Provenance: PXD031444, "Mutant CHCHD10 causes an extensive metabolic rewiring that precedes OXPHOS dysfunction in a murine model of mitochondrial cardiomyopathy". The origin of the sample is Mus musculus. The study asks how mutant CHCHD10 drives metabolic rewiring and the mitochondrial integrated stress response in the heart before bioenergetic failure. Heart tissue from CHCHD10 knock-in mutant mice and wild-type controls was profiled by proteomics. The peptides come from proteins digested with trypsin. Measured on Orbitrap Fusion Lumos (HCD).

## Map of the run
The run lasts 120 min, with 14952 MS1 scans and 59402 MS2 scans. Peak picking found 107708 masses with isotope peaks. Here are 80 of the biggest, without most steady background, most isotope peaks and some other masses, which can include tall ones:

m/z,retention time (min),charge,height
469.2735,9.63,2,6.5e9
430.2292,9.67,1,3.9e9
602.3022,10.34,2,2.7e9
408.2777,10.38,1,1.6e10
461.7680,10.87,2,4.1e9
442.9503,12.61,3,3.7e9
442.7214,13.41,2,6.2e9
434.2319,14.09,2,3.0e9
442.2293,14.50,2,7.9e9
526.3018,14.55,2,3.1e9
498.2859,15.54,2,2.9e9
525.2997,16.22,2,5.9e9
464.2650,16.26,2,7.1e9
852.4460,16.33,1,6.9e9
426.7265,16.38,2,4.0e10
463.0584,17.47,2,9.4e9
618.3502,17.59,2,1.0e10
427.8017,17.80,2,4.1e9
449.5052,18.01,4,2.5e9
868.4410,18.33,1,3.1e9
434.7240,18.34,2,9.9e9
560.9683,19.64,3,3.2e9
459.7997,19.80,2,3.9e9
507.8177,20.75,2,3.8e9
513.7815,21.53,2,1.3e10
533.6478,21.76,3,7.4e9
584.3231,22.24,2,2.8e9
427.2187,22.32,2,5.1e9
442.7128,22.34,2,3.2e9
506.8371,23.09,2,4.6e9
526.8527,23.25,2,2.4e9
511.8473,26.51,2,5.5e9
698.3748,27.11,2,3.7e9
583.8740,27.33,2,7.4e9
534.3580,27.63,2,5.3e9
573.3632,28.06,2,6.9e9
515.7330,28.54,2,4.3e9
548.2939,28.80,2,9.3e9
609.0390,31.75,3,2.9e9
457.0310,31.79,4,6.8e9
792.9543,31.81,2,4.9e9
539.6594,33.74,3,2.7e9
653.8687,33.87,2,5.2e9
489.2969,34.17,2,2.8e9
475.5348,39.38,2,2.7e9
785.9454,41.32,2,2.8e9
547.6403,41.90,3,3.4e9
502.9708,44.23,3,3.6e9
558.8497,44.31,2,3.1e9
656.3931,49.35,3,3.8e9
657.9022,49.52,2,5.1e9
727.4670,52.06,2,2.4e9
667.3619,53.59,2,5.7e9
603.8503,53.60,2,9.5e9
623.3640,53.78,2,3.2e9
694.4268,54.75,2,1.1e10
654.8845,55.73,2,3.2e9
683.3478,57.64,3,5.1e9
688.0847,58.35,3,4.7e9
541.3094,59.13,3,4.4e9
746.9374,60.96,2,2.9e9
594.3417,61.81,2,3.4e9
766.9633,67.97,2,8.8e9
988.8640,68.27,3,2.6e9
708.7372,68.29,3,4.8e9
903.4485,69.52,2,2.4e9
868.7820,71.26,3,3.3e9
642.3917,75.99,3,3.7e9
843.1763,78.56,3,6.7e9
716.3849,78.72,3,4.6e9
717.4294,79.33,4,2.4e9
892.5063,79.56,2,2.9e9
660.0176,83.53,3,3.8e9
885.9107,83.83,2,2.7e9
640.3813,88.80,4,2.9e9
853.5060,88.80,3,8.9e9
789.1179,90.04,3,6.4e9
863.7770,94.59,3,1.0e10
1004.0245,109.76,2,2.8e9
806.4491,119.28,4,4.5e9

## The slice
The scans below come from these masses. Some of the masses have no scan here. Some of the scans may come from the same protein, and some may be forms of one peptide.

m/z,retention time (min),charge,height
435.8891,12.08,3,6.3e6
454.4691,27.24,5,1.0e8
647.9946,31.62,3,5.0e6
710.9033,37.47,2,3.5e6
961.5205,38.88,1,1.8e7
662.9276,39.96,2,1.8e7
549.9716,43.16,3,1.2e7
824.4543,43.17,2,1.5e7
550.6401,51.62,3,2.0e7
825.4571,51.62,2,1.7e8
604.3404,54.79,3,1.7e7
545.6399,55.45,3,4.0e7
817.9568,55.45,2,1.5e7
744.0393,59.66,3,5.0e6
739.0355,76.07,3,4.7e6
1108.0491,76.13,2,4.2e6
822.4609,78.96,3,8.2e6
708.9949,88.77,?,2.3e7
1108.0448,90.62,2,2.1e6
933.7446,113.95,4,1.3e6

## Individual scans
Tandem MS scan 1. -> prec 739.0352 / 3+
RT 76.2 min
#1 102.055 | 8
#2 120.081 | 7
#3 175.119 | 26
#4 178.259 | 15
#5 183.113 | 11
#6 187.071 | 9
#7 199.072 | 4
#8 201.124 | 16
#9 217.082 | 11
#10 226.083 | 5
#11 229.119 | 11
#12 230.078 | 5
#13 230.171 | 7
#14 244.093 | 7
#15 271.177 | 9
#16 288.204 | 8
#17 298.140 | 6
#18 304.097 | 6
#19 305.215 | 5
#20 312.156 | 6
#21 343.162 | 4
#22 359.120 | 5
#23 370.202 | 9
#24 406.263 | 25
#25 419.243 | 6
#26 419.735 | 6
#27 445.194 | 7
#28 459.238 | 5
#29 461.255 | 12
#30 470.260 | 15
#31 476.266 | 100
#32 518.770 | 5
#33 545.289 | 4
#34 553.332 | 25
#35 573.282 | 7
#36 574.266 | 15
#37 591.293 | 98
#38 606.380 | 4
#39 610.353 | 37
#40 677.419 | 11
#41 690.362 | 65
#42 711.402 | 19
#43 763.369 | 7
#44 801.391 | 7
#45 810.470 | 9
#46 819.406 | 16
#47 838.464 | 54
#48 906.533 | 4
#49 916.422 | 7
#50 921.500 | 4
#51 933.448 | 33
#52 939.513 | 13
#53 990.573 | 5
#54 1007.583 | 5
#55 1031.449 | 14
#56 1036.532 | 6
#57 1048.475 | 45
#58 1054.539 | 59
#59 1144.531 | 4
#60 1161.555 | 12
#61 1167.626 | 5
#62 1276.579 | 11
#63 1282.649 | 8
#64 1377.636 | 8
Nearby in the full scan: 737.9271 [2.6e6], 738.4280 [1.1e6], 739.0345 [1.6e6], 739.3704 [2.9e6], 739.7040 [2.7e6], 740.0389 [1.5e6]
Matched peaks: 476.266 y4 | 591.293 y5 | 690.362 y6 | 1054.539 b7 | 838.464 b5 | 1048.475 y9 | 610.353 b3 | 933.448 y8 | 175.119 y1 | 406.263 b1 | 553.332 b2 | 201.124 internal VT | 819.406 y7 | 574.266 y5-NH3 | 1031.449 y9-NH3 | 939.513 b6 | 1161.555 y10 | 1276.579 y11 | 183.113 internal VT-H2O | 217.082 internal TD | 229.119 internal EV | 271.177 y2-NH3 | 187.071 internal GE | 810.470 a5 | 1282.649 b9 | 102.055 Imm-E | 288.204 y2 | 1377.636 y12 | 916.422 y8-NH3 | 801.391 y7-H2O | 120.081 Imm-F | 244.093 internal NE | 445.194 internal EVTD | 1036.532 b7-H2O | 304.097 internal N(deam)GM | 419.243 y3 | 226.083 internal NE-H2O | 459.238 y4-NH3 | 230.078 internal DN | 305.215 intact tag | 1167.626 b8 | 359.120 internal DNE | 1144.531 y10-NH3 | 199.072 internal TD-H2O | 921.500 b6-H2O | 343.162 internal LDN
Leading candidate: (tmtpro)-TFGEVTDLDNEVN(deam)GMLR (almost certain)
Protein: Laminin subunit gamma-1 (Lamc1, P02468)

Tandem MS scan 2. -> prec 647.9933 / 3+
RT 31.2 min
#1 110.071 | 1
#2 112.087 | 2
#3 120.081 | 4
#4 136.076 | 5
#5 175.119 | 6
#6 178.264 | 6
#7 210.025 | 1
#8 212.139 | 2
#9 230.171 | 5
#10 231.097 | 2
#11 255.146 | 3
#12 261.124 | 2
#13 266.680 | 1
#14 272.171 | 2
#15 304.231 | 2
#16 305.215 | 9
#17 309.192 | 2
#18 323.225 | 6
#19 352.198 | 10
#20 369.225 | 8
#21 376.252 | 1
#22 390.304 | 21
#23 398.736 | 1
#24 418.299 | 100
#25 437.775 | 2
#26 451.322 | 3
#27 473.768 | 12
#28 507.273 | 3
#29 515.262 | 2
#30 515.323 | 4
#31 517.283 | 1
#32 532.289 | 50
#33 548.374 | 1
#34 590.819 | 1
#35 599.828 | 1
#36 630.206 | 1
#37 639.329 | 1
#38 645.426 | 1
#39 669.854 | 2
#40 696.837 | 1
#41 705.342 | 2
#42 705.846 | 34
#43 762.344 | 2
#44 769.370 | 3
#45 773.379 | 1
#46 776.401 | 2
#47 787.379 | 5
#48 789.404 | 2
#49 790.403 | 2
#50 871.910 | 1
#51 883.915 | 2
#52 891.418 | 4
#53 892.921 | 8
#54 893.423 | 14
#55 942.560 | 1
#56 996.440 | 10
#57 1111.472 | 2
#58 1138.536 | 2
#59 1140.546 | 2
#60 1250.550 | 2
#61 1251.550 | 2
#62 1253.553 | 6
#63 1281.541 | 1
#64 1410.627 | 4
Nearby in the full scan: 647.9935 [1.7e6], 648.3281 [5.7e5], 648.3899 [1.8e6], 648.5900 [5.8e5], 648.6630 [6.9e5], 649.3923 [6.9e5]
Matched peaks: 532.289 y4 | 705.846 b10++ | 473.768 b6++ | 996.440 y8 | 352.198 y3-NH3 | 305.215 intact tag | 369.225 y3 | 175.119 y1 | 136.076 Imm-Y | 787.379 b11++ | 1410.627 y12 | 515.323 b2-NH3 | 120.081 Imm-F | 255.146 y2-NH3 | 515.262 y4-NH3 | 1111.472 y9 | 272.171 y2 | 762.344 y6 | 261.124 internal YP | 112.087 Imm-R-NH3 | 517.283 b7++ | 266.680 b2++ | 590.819 b8++ | 376.252 b1 | 639.329 b9-H2O++ | 696.837 b10-H2O++
Leading candidate: (tmtpro)-ARPTTDSFDDYPPR (almost certain)
Protein: Eukaryotic translation initiation factor 4B (Eif4b, Q8BGD9)

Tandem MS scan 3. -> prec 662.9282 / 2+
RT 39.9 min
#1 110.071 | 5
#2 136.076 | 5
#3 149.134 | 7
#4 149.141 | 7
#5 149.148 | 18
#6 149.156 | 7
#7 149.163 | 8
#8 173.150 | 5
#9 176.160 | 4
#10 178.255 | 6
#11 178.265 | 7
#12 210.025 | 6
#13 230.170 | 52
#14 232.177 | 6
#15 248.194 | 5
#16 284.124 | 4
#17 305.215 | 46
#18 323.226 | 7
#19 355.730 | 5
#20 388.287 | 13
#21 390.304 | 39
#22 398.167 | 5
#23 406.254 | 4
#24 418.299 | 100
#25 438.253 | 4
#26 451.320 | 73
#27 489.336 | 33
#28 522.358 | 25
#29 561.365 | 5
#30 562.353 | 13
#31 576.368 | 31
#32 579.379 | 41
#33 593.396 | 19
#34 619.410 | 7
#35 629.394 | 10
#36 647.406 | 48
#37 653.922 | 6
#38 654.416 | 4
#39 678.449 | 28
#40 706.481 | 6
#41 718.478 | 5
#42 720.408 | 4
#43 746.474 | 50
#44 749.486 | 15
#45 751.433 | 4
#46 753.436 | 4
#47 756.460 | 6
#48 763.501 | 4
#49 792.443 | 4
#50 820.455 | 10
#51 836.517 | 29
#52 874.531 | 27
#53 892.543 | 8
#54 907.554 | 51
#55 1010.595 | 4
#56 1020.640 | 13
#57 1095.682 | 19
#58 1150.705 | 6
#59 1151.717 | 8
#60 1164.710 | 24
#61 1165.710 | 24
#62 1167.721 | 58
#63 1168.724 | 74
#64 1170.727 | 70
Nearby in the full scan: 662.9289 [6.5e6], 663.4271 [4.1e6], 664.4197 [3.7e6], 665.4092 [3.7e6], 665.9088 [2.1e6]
Matched peaks: 418.299 b1 | 451.320 y1 | 907.554 y6 | 746.474 b5 | 647.406 b4 | 305.215 intact tag | 579.379 y2 | 390.304 a1 | 489.336 b2 | 576.368 b3 | 836.517 y5 | 678.449 y3 | 874.531 b6 | 749.486 y4 | 562.353 y2-NH3 | 629.394 b4-H2O | 619.410 a4 | 653.922 precursor-H2O++ | 561.365 y2-H2O | 718.478 a5 | 654.416 precursor-NH3++
Leading candidate: (tmtpro)-IASAVQK(tmtpro) (almost certain)
Protein: Laminin subunit gamma-1 (Lamc1, P02468)

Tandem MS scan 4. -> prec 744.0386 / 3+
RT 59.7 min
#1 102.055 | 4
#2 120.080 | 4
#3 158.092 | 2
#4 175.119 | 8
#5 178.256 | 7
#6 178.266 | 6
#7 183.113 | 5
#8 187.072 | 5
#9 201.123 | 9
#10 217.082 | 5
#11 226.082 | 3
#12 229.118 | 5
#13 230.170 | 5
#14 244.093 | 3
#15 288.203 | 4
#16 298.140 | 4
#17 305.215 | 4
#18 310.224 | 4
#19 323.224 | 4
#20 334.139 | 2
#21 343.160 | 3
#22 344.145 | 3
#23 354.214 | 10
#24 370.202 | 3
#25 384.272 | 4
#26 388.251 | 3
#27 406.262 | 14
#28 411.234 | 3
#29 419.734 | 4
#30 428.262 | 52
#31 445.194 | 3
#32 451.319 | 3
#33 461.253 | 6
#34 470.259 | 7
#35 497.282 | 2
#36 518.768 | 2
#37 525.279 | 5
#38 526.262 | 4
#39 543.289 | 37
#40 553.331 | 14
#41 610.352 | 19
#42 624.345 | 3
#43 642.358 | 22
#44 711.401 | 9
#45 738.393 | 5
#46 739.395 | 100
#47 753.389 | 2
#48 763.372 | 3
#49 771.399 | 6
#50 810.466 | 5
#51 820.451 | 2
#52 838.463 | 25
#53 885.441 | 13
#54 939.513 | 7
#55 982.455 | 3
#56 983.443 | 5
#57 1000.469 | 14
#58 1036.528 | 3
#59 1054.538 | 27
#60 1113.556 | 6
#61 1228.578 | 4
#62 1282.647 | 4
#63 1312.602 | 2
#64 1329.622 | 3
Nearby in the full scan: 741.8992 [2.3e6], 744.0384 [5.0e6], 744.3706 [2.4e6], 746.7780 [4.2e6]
Against scan 1, the neutral mass is about 15.01 Da heavier. Recurring here: that scan's b2, b3, b5, b6, b7, b9, y1 and y2.
Matched peaks: 739.395 b4 | 428.262 y4-CH4SO | 1054.538 b7 | 838.463 b5 | 610.352 b3 | 553.331 b2 | 406.262 b1 | 201.123 internal VT | 711.401 a4 | 175.119 y1 | 939.513 b6 | 229.118 internal EV | 187.072 internal GE | 217.082 internal TD | 810.466 a5 | 183.113 internal VT-H2O | 288.203 y2 | 102.055 Imm-E | 305.215 intact tag | 120.080 Imm-F | 1282.647 b9 | 445.194 internal EVTD | 1036.528 b7-H2O | 244.093 internal NE | 343.160 internal LDN | 226.082 internal NE-H2O | 344.145 internal DLD | 820.451 b5-H2O | 334.139 internal FGE | 158.092 y1-NH3
Leading candidate: (tmtpro)-TFGEVTDLDNEVNGM(ox)LR (almost certain)
Protein: Laminin subunit gamma-1 (Lamc1, P02468)

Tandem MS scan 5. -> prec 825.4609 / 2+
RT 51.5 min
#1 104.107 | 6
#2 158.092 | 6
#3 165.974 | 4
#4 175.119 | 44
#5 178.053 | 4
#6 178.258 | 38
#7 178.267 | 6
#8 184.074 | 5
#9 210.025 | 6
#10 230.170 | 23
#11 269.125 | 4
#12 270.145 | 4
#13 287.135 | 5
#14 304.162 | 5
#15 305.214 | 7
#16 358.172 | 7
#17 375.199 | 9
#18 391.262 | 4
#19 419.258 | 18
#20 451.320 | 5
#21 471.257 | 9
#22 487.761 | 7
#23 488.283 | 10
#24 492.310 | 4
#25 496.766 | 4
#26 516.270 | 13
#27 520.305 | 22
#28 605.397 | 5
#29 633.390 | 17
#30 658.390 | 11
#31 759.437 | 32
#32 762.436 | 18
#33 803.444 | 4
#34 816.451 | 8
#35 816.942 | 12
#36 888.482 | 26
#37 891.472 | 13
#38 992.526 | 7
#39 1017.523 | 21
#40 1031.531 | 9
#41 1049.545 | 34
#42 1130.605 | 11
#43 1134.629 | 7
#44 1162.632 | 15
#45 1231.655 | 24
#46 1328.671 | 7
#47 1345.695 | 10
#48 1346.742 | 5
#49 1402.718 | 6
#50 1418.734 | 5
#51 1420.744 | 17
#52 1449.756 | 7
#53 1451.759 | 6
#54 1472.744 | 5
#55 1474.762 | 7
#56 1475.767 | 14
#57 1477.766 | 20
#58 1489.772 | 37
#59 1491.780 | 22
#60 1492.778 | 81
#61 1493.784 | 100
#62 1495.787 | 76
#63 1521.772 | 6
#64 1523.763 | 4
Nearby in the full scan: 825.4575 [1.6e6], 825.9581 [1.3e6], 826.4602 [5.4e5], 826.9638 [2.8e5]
Matched peaks: 175.119 y1 | 1049.545 b7 | 759.437 y7 | 888.482 y8 | 1231.655 y11 | 520.305 b2 | 1017.523 y9 | 762.436 b4 | 419.258 b1 | 633.390 b3 | 1162.632 b8 | 891.472 b5 | 816.942 precursor-NH3++ | 1130.605 y10 | 658.390 y6 | 488.283 y4 | 1031.531 b7-H2O | 375.199 y3 | 471.257 y4-NH3 | 816.451 precursor-H2O++ | 358.172 y3-NH3 | 305.214 intact tag | 1134.629 a8 | 992.526 b6 | 158.092 y1-NH3 | 287.135 y2-NH3 | 304.162 y2 | 1346.742 b10 | 605.397 a3 | 391.262 a1 | 492.310 a2
Leading candidate: (tmtpro)-NTIEETGILAER (highly likely)
Protein: Laminin subunit gamma-1 (Lamc1, P02468)

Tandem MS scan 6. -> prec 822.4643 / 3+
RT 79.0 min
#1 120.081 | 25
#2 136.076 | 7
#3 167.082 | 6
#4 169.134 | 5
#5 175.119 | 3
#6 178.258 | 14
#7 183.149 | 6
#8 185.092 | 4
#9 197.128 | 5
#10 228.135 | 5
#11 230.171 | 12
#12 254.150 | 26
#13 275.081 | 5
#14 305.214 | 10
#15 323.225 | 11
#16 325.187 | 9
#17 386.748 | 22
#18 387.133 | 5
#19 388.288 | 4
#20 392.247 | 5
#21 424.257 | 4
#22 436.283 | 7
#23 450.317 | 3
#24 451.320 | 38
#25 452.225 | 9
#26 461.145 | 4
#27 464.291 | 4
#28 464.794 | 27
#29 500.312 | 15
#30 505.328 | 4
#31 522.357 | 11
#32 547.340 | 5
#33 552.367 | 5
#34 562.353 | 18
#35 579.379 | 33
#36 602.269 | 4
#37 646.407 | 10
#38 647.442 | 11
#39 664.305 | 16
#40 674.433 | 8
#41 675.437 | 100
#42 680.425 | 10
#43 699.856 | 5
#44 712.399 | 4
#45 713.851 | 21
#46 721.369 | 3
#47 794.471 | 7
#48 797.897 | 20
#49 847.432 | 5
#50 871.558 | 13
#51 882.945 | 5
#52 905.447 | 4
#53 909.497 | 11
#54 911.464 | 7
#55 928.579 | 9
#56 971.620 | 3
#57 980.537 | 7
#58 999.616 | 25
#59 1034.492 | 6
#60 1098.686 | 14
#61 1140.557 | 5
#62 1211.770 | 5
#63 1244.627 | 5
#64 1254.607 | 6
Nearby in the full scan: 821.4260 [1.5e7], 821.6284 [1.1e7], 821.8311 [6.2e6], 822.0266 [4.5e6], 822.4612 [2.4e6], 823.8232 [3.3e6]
Matched peaks: 675.437 b4 | 451.320 y1 | 579.379 y3 | 254.150 internal PVG | 999.616 b8 | 562.353 b3 | 1098.686 b9 | 871.558 b6 | 909.497 y6 | 522.357 y2 | 647.442 a4 | 680.425 y4 | 305.214 intact tag | 928.579 b7 | 325.187 internal PVGA | 794.471 y5 | 980.537 y7 | 1254.607 y9 | 169.134 internal PV-CO | 1211.770 b10 | 228.135 internal IN | 275.081 internal NC(cam) | 392.247 b1 | 197.128 internal PV | 1140.557 y8 | 505.328 b2 | 424.257 internal PVGAV | 461.145 internal NC(cam)AD | 971.620 a8
Leading candidate: (tmtpro)-SLGLPVGAVINC(cam)ADNTGAK(tmtpro) (almost certain)
Protein: Large ribosomal subunit protein uL14 (Rpl23, P62830)

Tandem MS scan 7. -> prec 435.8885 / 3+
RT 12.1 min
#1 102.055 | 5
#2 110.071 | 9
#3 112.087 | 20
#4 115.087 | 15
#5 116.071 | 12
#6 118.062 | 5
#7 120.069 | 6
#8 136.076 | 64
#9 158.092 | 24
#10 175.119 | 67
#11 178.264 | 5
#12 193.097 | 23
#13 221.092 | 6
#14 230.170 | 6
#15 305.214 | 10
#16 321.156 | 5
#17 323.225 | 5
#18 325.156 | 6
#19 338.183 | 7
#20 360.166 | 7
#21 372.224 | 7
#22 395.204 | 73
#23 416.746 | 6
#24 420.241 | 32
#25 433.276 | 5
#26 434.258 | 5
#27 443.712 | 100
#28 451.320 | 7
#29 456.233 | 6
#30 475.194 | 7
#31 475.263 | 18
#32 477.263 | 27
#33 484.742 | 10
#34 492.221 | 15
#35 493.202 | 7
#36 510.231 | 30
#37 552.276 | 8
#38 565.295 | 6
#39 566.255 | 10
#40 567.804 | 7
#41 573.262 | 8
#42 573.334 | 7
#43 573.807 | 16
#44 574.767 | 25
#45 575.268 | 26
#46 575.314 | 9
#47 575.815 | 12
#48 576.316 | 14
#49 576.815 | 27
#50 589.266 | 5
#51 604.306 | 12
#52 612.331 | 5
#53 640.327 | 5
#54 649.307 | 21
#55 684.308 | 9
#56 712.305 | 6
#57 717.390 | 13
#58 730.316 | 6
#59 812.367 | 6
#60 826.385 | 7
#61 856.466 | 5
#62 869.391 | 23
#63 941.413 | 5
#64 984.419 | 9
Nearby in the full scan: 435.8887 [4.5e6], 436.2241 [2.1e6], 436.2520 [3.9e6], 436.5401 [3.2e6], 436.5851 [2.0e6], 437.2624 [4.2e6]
Matched peaks: 443.712 y7++ | 395.204 y3 | 175.119 y1 | 136.076 Imm-Y | 420.241 b1 | 510.231 y4 | 477.263 b2 | 158.092 y1-NH3 | 193.097 internal GY-CO | 869.391 y7-NH3 | 649.307 y5-NH3 | 112.087 Imm-R-NH3 | 492.221 y4-H2O | 305.214 intact tag | 484.742 b6++ | 493.202 y4-NH3 | 338.183 y2 | 456.233 b5++ | 812.367 y6-NH3 | 221.092 internal GY | 325.156 y5-NH3++ | 612.331 a3 | 640.327 b3 | 321.156 y2-NH3
Leading candidate: (tmtpro)-DGYRDGYR (almost certain)
Protein: Eukaryotic translation initiation factor 4B (Eif4b, Q8BGD9)

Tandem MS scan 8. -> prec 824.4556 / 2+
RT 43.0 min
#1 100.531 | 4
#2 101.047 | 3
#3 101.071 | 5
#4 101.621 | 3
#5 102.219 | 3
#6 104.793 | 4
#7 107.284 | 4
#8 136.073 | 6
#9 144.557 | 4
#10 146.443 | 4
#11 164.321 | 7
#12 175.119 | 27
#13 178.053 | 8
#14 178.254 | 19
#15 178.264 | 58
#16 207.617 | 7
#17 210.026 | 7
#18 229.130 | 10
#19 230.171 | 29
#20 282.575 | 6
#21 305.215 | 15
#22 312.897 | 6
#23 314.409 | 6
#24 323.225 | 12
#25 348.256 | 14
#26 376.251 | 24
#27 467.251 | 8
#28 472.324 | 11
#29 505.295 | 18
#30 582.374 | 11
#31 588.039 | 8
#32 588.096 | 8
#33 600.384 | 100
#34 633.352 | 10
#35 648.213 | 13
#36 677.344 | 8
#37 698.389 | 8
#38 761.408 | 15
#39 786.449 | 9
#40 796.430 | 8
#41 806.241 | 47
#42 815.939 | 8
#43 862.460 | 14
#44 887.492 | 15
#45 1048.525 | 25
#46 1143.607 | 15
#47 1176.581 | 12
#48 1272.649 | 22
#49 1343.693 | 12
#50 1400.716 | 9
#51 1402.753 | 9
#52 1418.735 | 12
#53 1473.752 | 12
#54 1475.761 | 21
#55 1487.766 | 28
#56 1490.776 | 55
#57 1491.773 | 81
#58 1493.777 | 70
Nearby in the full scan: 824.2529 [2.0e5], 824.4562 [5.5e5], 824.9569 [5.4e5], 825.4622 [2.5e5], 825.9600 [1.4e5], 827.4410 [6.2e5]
Matched peaks: 600.384 y5 | 175.119 y1 | 1048.525 b7 | 376.251 b1 | 1272.649 y11 | 505.295 b2 | 761.408 b4 | 305.215 intact tag | 1143.607 y10 | 887.492 y8 | 348.256 a1 | 862.460 b5 | 1176.581 b8 | 472.324 y4 | 633.352 b3 | 229.130 y2-NH3 | 786.449 y7 | 1402.753 b10 | 698.389 y6-NH3 | 815.939 precursor-NH3++ | 101.071 Imm-Q
Leading candidate: (tmtpro)-AEQQTADQLLAR (almost certain)
Protein: Laminin subunit gamma-1 (Lamc1, P02468)

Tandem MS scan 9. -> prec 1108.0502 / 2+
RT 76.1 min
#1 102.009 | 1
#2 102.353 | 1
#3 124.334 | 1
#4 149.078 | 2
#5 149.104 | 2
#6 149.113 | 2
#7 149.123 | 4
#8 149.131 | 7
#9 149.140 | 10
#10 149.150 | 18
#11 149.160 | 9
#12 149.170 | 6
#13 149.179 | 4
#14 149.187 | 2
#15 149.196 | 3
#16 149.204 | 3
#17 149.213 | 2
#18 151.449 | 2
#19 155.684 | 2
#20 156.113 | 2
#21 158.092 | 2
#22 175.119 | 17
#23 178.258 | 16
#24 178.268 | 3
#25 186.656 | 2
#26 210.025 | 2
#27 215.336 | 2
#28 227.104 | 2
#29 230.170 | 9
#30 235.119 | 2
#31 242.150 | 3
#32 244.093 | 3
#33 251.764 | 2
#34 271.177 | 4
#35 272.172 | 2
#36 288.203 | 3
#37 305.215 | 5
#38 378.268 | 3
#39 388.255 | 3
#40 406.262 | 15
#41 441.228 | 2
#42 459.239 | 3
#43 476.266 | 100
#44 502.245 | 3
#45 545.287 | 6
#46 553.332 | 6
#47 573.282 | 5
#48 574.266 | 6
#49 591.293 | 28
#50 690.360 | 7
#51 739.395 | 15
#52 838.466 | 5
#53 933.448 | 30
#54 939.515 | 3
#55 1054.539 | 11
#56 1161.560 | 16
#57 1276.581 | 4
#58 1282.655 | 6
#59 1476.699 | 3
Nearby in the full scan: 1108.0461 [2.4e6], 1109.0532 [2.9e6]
The same neutral mass as scan 1, in a different charge state and at about the same time. Recurring here: that scan's y1, y2, y4, y5, y6, y8, y10 and y11.
Matched peaks: 476.266 y4 | 933.448 y8 | 591.293 y5 | 175.119 y1 | 1161.560 y10 | 406.262 b1 | 739.395 b4 | 1054.539 b7 | 690.360 y6 | 553.332 b2 | 574.266 y5-NH3 | 1282.655 b9 | 838.466 b5 | 305.215 intact tag | 271.177 y2-NH3 | 1276.581 y11 | 939.515 b6 | 244.093 internal NE | 1476.699 y13 | 288.203 y2 | 459.239 y4-NH3 | 378.268 a1 | 158.092 y1-NH3
Leading candidate: (tmtpro)-TFGEVTDLDNEVN(deam)GMLR (almost certain)
Protein: Laminin subunit gamma-1 (Lamc1, P02468)

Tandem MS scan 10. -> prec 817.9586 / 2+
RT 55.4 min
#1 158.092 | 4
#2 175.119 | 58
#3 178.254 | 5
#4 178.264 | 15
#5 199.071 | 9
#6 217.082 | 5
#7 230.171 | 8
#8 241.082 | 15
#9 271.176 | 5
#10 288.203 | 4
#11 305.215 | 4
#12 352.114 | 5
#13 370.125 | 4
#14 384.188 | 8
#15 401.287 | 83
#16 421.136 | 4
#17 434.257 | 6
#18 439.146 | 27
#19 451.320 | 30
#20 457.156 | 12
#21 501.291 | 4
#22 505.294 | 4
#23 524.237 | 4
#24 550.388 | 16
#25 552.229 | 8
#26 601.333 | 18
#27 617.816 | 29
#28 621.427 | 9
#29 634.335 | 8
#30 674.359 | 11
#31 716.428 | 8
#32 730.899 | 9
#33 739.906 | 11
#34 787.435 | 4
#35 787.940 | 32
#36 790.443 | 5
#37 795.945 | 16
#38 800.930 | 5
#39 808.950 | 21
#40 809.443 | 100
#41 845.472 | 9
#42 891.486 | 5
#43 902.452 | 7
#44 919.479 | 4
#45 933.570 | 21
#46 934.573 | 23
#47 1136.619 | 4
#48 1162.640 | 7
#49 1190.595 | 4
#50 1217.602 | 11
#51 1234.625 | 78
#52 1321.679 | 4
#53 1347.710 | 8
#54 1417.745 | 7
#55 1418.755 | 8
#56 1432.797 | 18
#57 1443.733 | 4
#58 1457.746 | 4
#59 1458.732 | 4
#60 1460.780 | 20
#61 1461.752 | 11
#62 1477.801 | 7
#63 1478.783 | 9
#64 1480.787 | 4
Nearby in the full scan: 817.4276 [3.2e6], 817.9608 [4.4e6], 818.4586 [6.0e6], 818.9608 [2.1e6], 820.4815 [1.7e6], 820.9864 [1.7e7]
Matched peaks: 809.443 precursor-NH3++ | 401.287 y3 | 1234.625 b8 | 175.119 y1 | 617.816 b8++ | 808.950 precursor-H2O++ | 1460.780 b10 | 601.333 y10++ | 1432.797 a10 | 674.359 b9++ | 1217.602 b8-NH3 | 730.899 b10++ | 199.071 internal TD-H2O | 845.472 y7 | 1347.710 b9 | 634.335 b3 | 716.428 y6 | 902.452 b5-NH3 | 434.257 b1 | 891.486 a5 | 271.176 y2-NH3 | 790.443 b4 | 217.082 internal TD | 505.294 b2 | 158.092 y1-NH3 | 305.215 intact tag | 288.203 y2 | 919.479 b5 | 501.291 y8++
Leading candidate: (tmtpro)-EAEREVTDLLR (almost certain)
Protein: Laminin subunit gamma-1 (Lamc1, P02468)

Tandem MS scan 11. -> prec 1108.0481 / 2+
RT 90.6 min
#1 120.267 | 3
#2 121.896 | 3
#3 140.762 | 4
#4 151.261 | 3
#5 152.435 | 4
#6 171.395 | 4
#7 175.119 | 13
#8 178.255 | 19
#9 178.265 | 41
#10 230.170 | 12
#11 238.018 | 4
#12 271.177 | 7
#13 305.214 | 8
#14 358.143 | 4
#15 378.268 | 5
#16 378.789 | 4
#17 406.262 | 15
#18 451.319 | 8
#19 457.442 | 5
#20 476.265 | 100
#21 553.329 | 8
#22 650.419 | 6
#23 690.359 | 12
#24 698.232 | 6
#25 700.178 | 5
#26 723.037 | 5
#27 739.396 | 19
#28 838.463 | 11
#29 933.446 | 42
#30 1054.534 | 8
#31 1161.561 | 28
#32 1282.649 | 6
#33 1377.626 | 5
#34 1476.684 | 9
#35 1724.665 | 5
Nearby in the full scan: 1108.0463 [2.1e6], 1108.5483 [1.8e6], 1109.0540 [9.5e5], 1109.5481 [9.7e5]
Same neutral mass as scan 1, at another charge, but 14 min later. The peaks in common include that scan's b7, b9, y1, y4, y6, y8, y10 and y12.
Matched peaks: 476.265 y4 | 933.446 y8 | 1161.561 y10 | 739.396 b4 | 406.262 b1 | 175.119 y1 | 690.359 y6 | 838.463 b5 | 1476.684 y13 | 553.329 b2 | 305.214 intact tag | 1054.534 b7 | 271.177 y2-NH3 | 1282.649 b9 | 378.268 a1 | 1377.626 y12
Leading candidate: (tmtpro)-TFGEVTDLDNEVN(deam)GMLR (almost certain)
Protein: Laminin subunit gamma-1 (Lamc1, P02468)

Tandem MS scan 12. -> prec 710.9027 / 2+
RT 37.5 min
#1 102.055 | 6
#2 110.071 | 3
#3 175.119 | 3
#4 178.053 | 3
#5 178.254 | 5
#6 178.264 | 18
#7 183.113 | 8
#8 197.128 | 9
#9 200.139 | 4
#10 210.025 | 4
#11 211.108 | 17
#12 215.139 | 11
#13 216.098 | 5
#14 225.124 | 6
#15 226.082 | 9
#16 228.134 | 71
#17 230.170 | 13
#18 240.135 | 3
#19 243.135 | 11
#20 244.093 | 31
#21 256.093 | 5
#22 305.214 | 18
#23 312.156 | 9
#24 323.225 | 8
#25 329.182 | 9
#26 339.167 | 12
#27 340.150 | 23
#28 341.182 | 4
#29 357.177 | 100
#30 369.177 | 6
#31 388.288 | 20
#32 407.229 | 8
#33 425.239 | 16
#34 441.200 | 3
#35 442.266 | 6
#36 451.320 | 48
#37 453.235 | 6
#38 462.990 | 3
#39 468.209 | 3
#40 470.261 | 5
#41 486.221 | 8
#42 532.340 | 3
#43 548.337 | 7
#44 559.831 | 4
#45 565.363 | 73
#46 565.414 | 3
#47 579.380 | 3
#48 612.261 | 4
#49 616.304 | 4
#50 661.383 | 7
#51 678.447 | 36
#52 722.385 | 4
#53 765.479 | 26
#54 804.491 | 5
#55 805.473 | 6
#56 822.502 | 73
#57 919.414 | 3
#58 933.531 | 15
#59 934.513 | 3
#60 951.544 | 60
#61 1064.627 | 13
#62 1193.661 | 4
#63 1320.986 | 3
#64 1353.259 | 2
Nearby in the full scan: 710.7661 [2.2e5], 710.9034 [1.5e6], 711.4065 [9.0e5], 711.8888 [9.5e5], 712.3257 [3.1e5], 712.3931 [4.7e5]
Matched peaks: 357.177 b3 | 822.502 y5 | 565.363 y2 | 228.134 b2 | 951.544 y6 | 451.320 y1 | 678.447 y3 | 244.093 internal NE | 765.479 y4 | 340.150 b3-NH3 | 305.214 intact tag | 211.108 b2-NH3 | 933.531 y6-H2O | 1064.627 y7 | 339.167 b3-H2O | 215.139 internal EI-CO | 243.135 internal EI | 226.082 internal NE-H2O | 329.182 a3 | 486.221 internal NEIE | 548.337 y2-NH3 | 453.235 b4-NH3 | 805.473 y5-NH3 | 442.266 a4 | 225.124 internal EI-H2O | 102.055 Imm-E | 804.491 y5-H2O | 470.261 b4 | 216.098 internal NE-CO | 200.139 a2 | 1193.661 y8 | 934.513 y6-NH3
Leading candidate: LNEIEGSLNK(tmtpro) (almost certain)
Protein: Laminin subunit gamma-1 (Lamc1, P02468)

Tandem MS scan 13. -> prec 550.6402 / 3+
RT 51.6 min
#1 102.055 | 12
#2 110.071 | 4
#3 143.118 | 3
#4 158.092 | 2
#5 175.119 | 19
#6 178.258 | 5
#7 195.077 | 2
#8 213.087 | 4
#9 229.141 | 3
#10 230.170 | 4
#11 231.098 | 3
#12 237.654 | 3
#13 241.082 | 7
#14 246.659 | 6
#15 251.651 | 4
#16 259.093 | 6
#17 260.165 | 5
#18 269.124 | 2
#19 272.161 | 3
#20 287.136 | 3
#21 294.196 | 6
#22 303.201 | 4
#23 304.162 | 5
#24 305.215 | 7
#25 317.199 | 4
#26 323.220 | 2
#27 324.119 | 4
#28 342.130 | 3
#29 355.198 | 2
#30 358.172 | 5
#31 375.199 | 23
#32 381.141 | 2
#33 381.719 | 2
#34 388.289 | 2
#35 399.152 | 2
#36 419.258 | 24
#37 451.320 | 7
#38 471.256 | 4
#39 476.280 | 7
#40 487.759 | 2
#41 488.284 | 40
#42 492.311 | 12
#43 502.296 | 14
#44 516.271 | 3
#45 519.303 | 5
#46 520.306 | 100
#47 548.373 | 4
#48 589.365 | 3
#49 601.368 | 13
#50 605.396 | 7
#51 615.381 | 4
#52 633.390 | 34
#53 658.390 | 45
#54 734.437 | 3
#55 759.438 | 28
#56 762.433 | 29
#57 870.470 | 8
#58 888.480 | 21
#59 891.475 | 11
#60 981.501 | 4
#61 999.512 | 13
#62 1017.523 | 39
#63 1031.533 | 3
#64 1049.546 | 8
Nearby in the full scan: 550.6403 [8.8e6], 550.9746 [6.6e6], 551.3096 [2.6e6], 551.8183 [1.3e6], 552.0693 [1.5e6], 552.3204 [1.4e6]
Same neutral mass as scan 5, in a different charge state and at about the same time. The peaks in common include that scan's y1, y2, y3, y4, y6, y7, y8 and y9.
Matched peaks: 520.306 b2 | 658.390 y6 | 488.284 y4 | 1017.523 y9 | 633.390 b3 | 762.433 b4 | 759.438 y7 | 419.258 b1 | 375.199 y3 | 888.480 y8 | 175.119 y1 | 502.296 b2-H2O | 601.368 y5 | 999.512 y9-H2O | 102.055 Imm-E | 492.311 a2 | 891.475 b5 | 1049.546 b7 | 870.470 y8-H2O | 605.396 a3 | 305.215 intact tag | 241.082 internal EE-H2O | 259.093 internal EE | 358.172 y3-NH3 | 304.162 y2 | 615.381 b3-H2O | 213.087 internal ET-H2O | 471.256 y4-NH3 | 287.136 y2-NH3 | 231.098 internal ET | 272.161 internal TGI | 1031.533 b7-H2O | 734.437 a4 | 158.092 y1-NH3
Leading candidate: (tmtpro)-NTIEETGILAER (almost certain)
Protein: Laminin subunit gamma-1 (Lamc1, P02468)

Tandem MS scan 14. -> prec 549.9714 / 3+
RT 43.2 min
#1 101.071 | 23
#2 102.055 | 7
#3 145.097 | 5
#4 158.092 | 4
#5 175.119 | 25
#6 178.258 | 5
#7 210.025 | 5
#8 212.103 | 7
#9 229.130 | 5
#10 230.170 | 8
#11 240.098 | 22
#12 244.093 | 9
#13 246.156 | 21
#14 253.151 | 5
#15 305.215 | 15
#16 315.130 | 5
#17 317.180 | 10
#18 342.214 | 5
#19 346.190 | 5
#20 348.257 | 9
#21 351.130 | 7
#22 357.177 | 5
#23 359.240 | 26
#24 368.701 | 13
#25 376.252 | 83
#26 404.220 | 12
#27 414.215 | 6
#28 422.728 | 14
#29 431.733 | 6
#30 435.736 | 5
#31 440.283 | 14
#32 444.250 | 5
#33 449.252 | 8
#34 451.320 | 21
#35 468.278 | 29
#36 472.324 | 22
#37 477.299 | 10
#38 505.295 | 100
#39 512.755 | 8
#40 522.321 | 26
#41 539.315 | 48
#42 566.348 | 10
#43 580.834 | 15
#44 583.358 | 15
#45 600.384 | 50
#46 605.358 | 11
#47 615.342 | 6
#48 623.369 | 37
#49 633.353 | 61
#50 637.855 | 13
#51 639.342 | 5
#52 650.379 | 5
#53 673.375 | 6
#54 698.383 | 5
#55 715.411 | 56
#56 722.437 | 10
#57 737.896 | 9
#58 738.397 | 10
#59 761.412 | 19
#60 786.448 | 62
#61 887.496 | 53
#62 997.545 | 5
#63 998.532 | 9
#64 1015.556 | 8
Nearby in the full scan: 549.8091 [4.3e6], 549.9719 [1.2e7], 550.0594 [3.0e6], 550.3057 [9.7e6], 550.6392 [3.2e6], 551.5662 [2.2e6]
The same neutral mass as scan 8, at another charge and at about the same time. The peaks in common include that scan's b2, b3, b4, y1, y4, y5, y7 and y8.
Matched peaks: 505.295 b2 | 376.252 b1 | 786.448 y7 | 633.353 b3 | 715.411 y6 | 887.496 y8 | 600.384 y5 | 359.240 y3 | 175.119 y1 | 101.071 Imm-Q | 472.324 y4 | 246.156 y2 | 761.412 b4 | 583.358 y5-NH3 | 305.215 intact tag | 605.358 a3 | 477.299 a2 | 348.257 a1 | 998.532 y9-NH3 | 244.093 internal DQ | 1015.556 y9 | 102.055 Imm-E | 615.342 b3-H2O | 357.177 internal DQL | 315.130 internal ADQ | 997.545 y9-H2O | 698.383 y6-NH3 | 342.214 y3-NH3 | 229.130 y2-NH3 | 435.736 y8-NH3++ | 444.250 y8++ | 158.092 y1-NH3
Leading candidate: (tmtpro)-AEQQTADQLLAR (almost certain)
Protein: Laminin subunit gamma-1 (Lamc1, P02468)

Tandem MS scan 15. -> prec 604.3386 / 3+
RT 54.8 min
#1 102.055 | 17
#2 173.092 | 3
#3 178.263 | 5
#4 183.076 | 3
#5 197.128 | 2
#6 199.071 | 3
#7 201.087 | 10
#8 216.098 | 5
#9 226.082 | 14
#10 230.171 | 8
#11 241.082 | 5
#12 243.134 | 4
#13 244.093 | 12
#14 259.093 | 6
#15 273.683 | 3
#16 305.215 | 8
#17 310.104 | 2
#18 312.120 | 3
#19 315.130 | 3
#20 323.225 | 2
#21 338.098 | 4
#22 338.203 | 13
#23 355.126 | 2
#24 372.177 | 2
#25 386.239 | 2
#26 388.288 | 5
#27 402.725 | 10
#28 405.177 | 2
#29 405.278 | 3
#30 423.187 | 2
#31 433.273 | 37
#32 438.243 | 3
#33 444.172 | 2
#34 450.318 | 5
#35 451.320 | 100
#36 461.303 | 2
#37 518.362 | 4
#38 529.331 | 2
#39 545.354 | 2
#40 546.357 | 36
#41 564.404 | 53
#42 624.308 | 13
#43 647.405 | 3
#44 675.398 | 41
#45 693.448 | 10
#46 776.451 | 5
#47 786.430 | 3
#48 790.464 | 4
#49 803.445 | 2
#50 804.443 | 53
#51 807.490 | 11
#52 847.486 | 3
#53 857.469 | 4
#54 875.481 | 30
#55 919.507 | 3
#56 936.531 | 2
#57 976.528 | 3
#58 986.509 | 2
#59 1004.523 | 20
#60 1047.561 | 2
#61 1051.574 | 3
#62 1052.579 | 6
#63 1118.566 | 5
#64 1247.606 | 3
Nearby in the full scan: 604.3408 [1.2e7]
Matched peaks: 451.320 y1 | 564.404 y2 | 804.443 b4 | 675.398 b3 | 433.273 b1 | 546.357 b2 | 875.481 b5 | 1004.523 b6 | 102.055 Imm-E | 226.082 internal EN-H2O | 244.093 internal EN | 807.490 y4 | 201.087 internal EA | 693.448 y3 | 305.215 intact tag | 259.093 internal EE | 776.451 a4 | 1118.566 b7 | 216.098 internal EN-CO | 241.082 internal EE-H2O | 790.464 y4-NH3 | 857.469 b5-H2O | 243.134 internal LE | 518.362 a2 | 647.405 a3 | 315.130 internal AEN | 976.528 a6 | 847.486 a5 | 919.507 y5-NH3 | 183.076 internal EA-H2O | 1247.606 b8 | 786.430 b4-H2O | 405.278 a1 | 173.092 internal EA-CO | 372.177 internal LEE | 529.331 b2-NH3 | 936.531 y5 | 986.509 b6-H2O | 444.172 internal EAEN
Leading candidate: (tmtpro)-QLEEAENELK(tmtpro) (almost certain)
Protein: Laminin subunit gamma-1 (Lamc1, P02468)

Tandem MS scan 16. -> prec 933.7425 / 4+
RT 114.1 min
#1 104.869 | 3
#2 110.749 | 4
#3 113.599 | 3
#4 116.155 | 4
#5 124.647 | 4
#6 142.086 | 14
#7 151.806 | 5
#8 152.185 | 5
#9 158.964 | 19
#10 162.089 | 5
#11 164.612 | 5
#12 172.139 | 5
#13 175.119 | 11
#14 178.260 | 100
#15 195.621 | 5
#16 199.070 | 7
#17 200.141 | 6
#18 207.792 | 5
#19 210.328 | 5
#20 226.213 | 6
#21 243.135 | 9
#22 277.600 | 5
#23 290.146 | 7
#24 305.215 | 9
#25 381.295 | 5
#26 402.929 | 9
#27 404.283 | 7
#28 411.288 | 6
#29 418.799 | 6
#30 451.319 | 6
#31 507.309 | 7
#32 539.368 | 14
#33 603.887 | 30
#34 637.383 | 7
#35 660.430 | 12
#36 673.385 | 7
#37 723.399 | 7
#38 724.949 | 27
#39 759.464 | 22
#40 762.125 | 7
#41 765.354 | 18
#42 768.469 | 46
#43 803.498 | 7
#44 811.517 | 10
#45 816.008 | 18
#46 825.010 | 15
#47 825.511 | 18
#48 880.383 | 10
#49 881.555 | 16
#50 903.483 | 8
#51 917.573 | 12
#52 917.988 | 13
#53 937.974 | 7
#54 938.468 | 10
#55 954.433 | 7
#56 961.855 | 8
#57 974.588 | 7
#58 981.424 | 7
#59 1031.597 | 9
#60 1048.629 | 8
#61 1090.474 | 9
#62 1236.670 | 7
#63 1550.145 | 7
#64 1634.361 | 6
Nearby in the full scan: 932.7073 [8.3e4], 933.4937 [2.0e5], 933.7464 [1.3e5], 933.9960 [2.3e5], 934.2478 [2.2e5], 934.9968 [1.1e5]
Matched peaks: 768.469 b8++ | 603.887 b5++ | 724.949 b7++ | 759.464 b8-H2O++ | 825.511 b9++ 13C | 816.008 b9-H2O++ | 765.354 y6 | 881.555 b10++ | 825.010 b9++ | 539.368 b4++ | 660.430 b6++ | 175.119 y1 | 880.383 y7 | 305.215 intact tag | 981.424 y8 | 404.283 b1 | 803.498 internal K(tmtpro)LQE | 290.146 y2 | 418.799 b2++
Leading candidate: (tmtpro)-VK(tmtpro)LQELESLIANLGTGDDM(ox)VTDQAFEDR (almost certain)
Protein: Laminin subunit gamma-1 (Lamc1, P02468)

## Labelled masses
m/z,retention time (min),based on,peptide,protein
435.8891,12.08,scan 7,(tmtpro)-DGYRDGYR,Eif4b
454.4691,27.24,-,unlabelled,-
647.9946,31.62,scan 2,(tmtpro)-ARPTTDSFDDYPPR,Eif4b
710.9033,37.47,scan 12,LNEIEGSLNK(tmtpro),Lamc1
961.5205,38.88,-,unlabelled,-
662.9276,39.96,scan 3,(tmtpro)-IASAVQK(tmtpro),Lamc1
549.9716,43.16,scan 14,(tmtpro)-AEQQTADQLLAR,Lamc1
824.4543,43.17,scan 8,(tmtpro)-AEQQTADQLLAR,Lamc1
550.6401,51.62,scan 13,(tmtpro)-NTIEETGILAER,Lamc1
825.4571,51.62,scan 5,(tmtpro)-NTIEETGILAER,Lamc1
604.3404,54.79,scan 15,(tmtpro)-QLEEAENELK(tmtpro),Lamc1
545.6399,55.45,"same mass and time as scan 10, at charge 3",(tmtpro)-EAEREVTDLLR,Lamc1
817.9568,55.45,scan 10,(tmtpro)-EAEREVTDLLR,Lamc1
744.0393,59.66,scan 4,(tmtpro)-TFGEVTDLDNEVNGM(ox)LR,Lamc1
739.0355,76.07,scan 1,(tmtpro)-TFGEVTDLDNEVN(deam)GMLR,Lamc1
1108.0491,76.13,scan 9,(tmtpro)-TFGEVTDLDNEVN(deam)GMLR,Lamc1
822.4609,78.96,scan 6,(tmtpro)-SLGLPVGAVINC(cam)ADNTGAK(tmtpro),Rpl23
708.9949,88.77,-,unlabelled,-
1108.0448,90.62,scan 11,(tmtpro)-TFGEVTDLDNEVN(deam)GMLR,Lamc1
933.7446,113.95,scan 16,(tmtpro)-VK(tmtpro)LQELESLIANLGTGDDM(ox)VTDQAFEDR,Lamc1

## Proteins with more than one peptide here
- Scans 1, 3, 4, 5, 8, 9, 10, 11, 12, 13, 14, 15 and 16: 8 peptides of Laminin subunit gamma-1 (Lamc1, P02468). These scans cover residues 1045-1072, 1075-1085, 1120-1131, 1328-1339, 1430-1436, 1448-1474 and 1533-1542 of its 1607 residues.
- Scans 2 and 7: 2 peptides of Eukaryotic translation initiation factor 4B (Eif4b, Q8BGD9). These scans cover residues 201-214 and 235-242 of its 611 residues.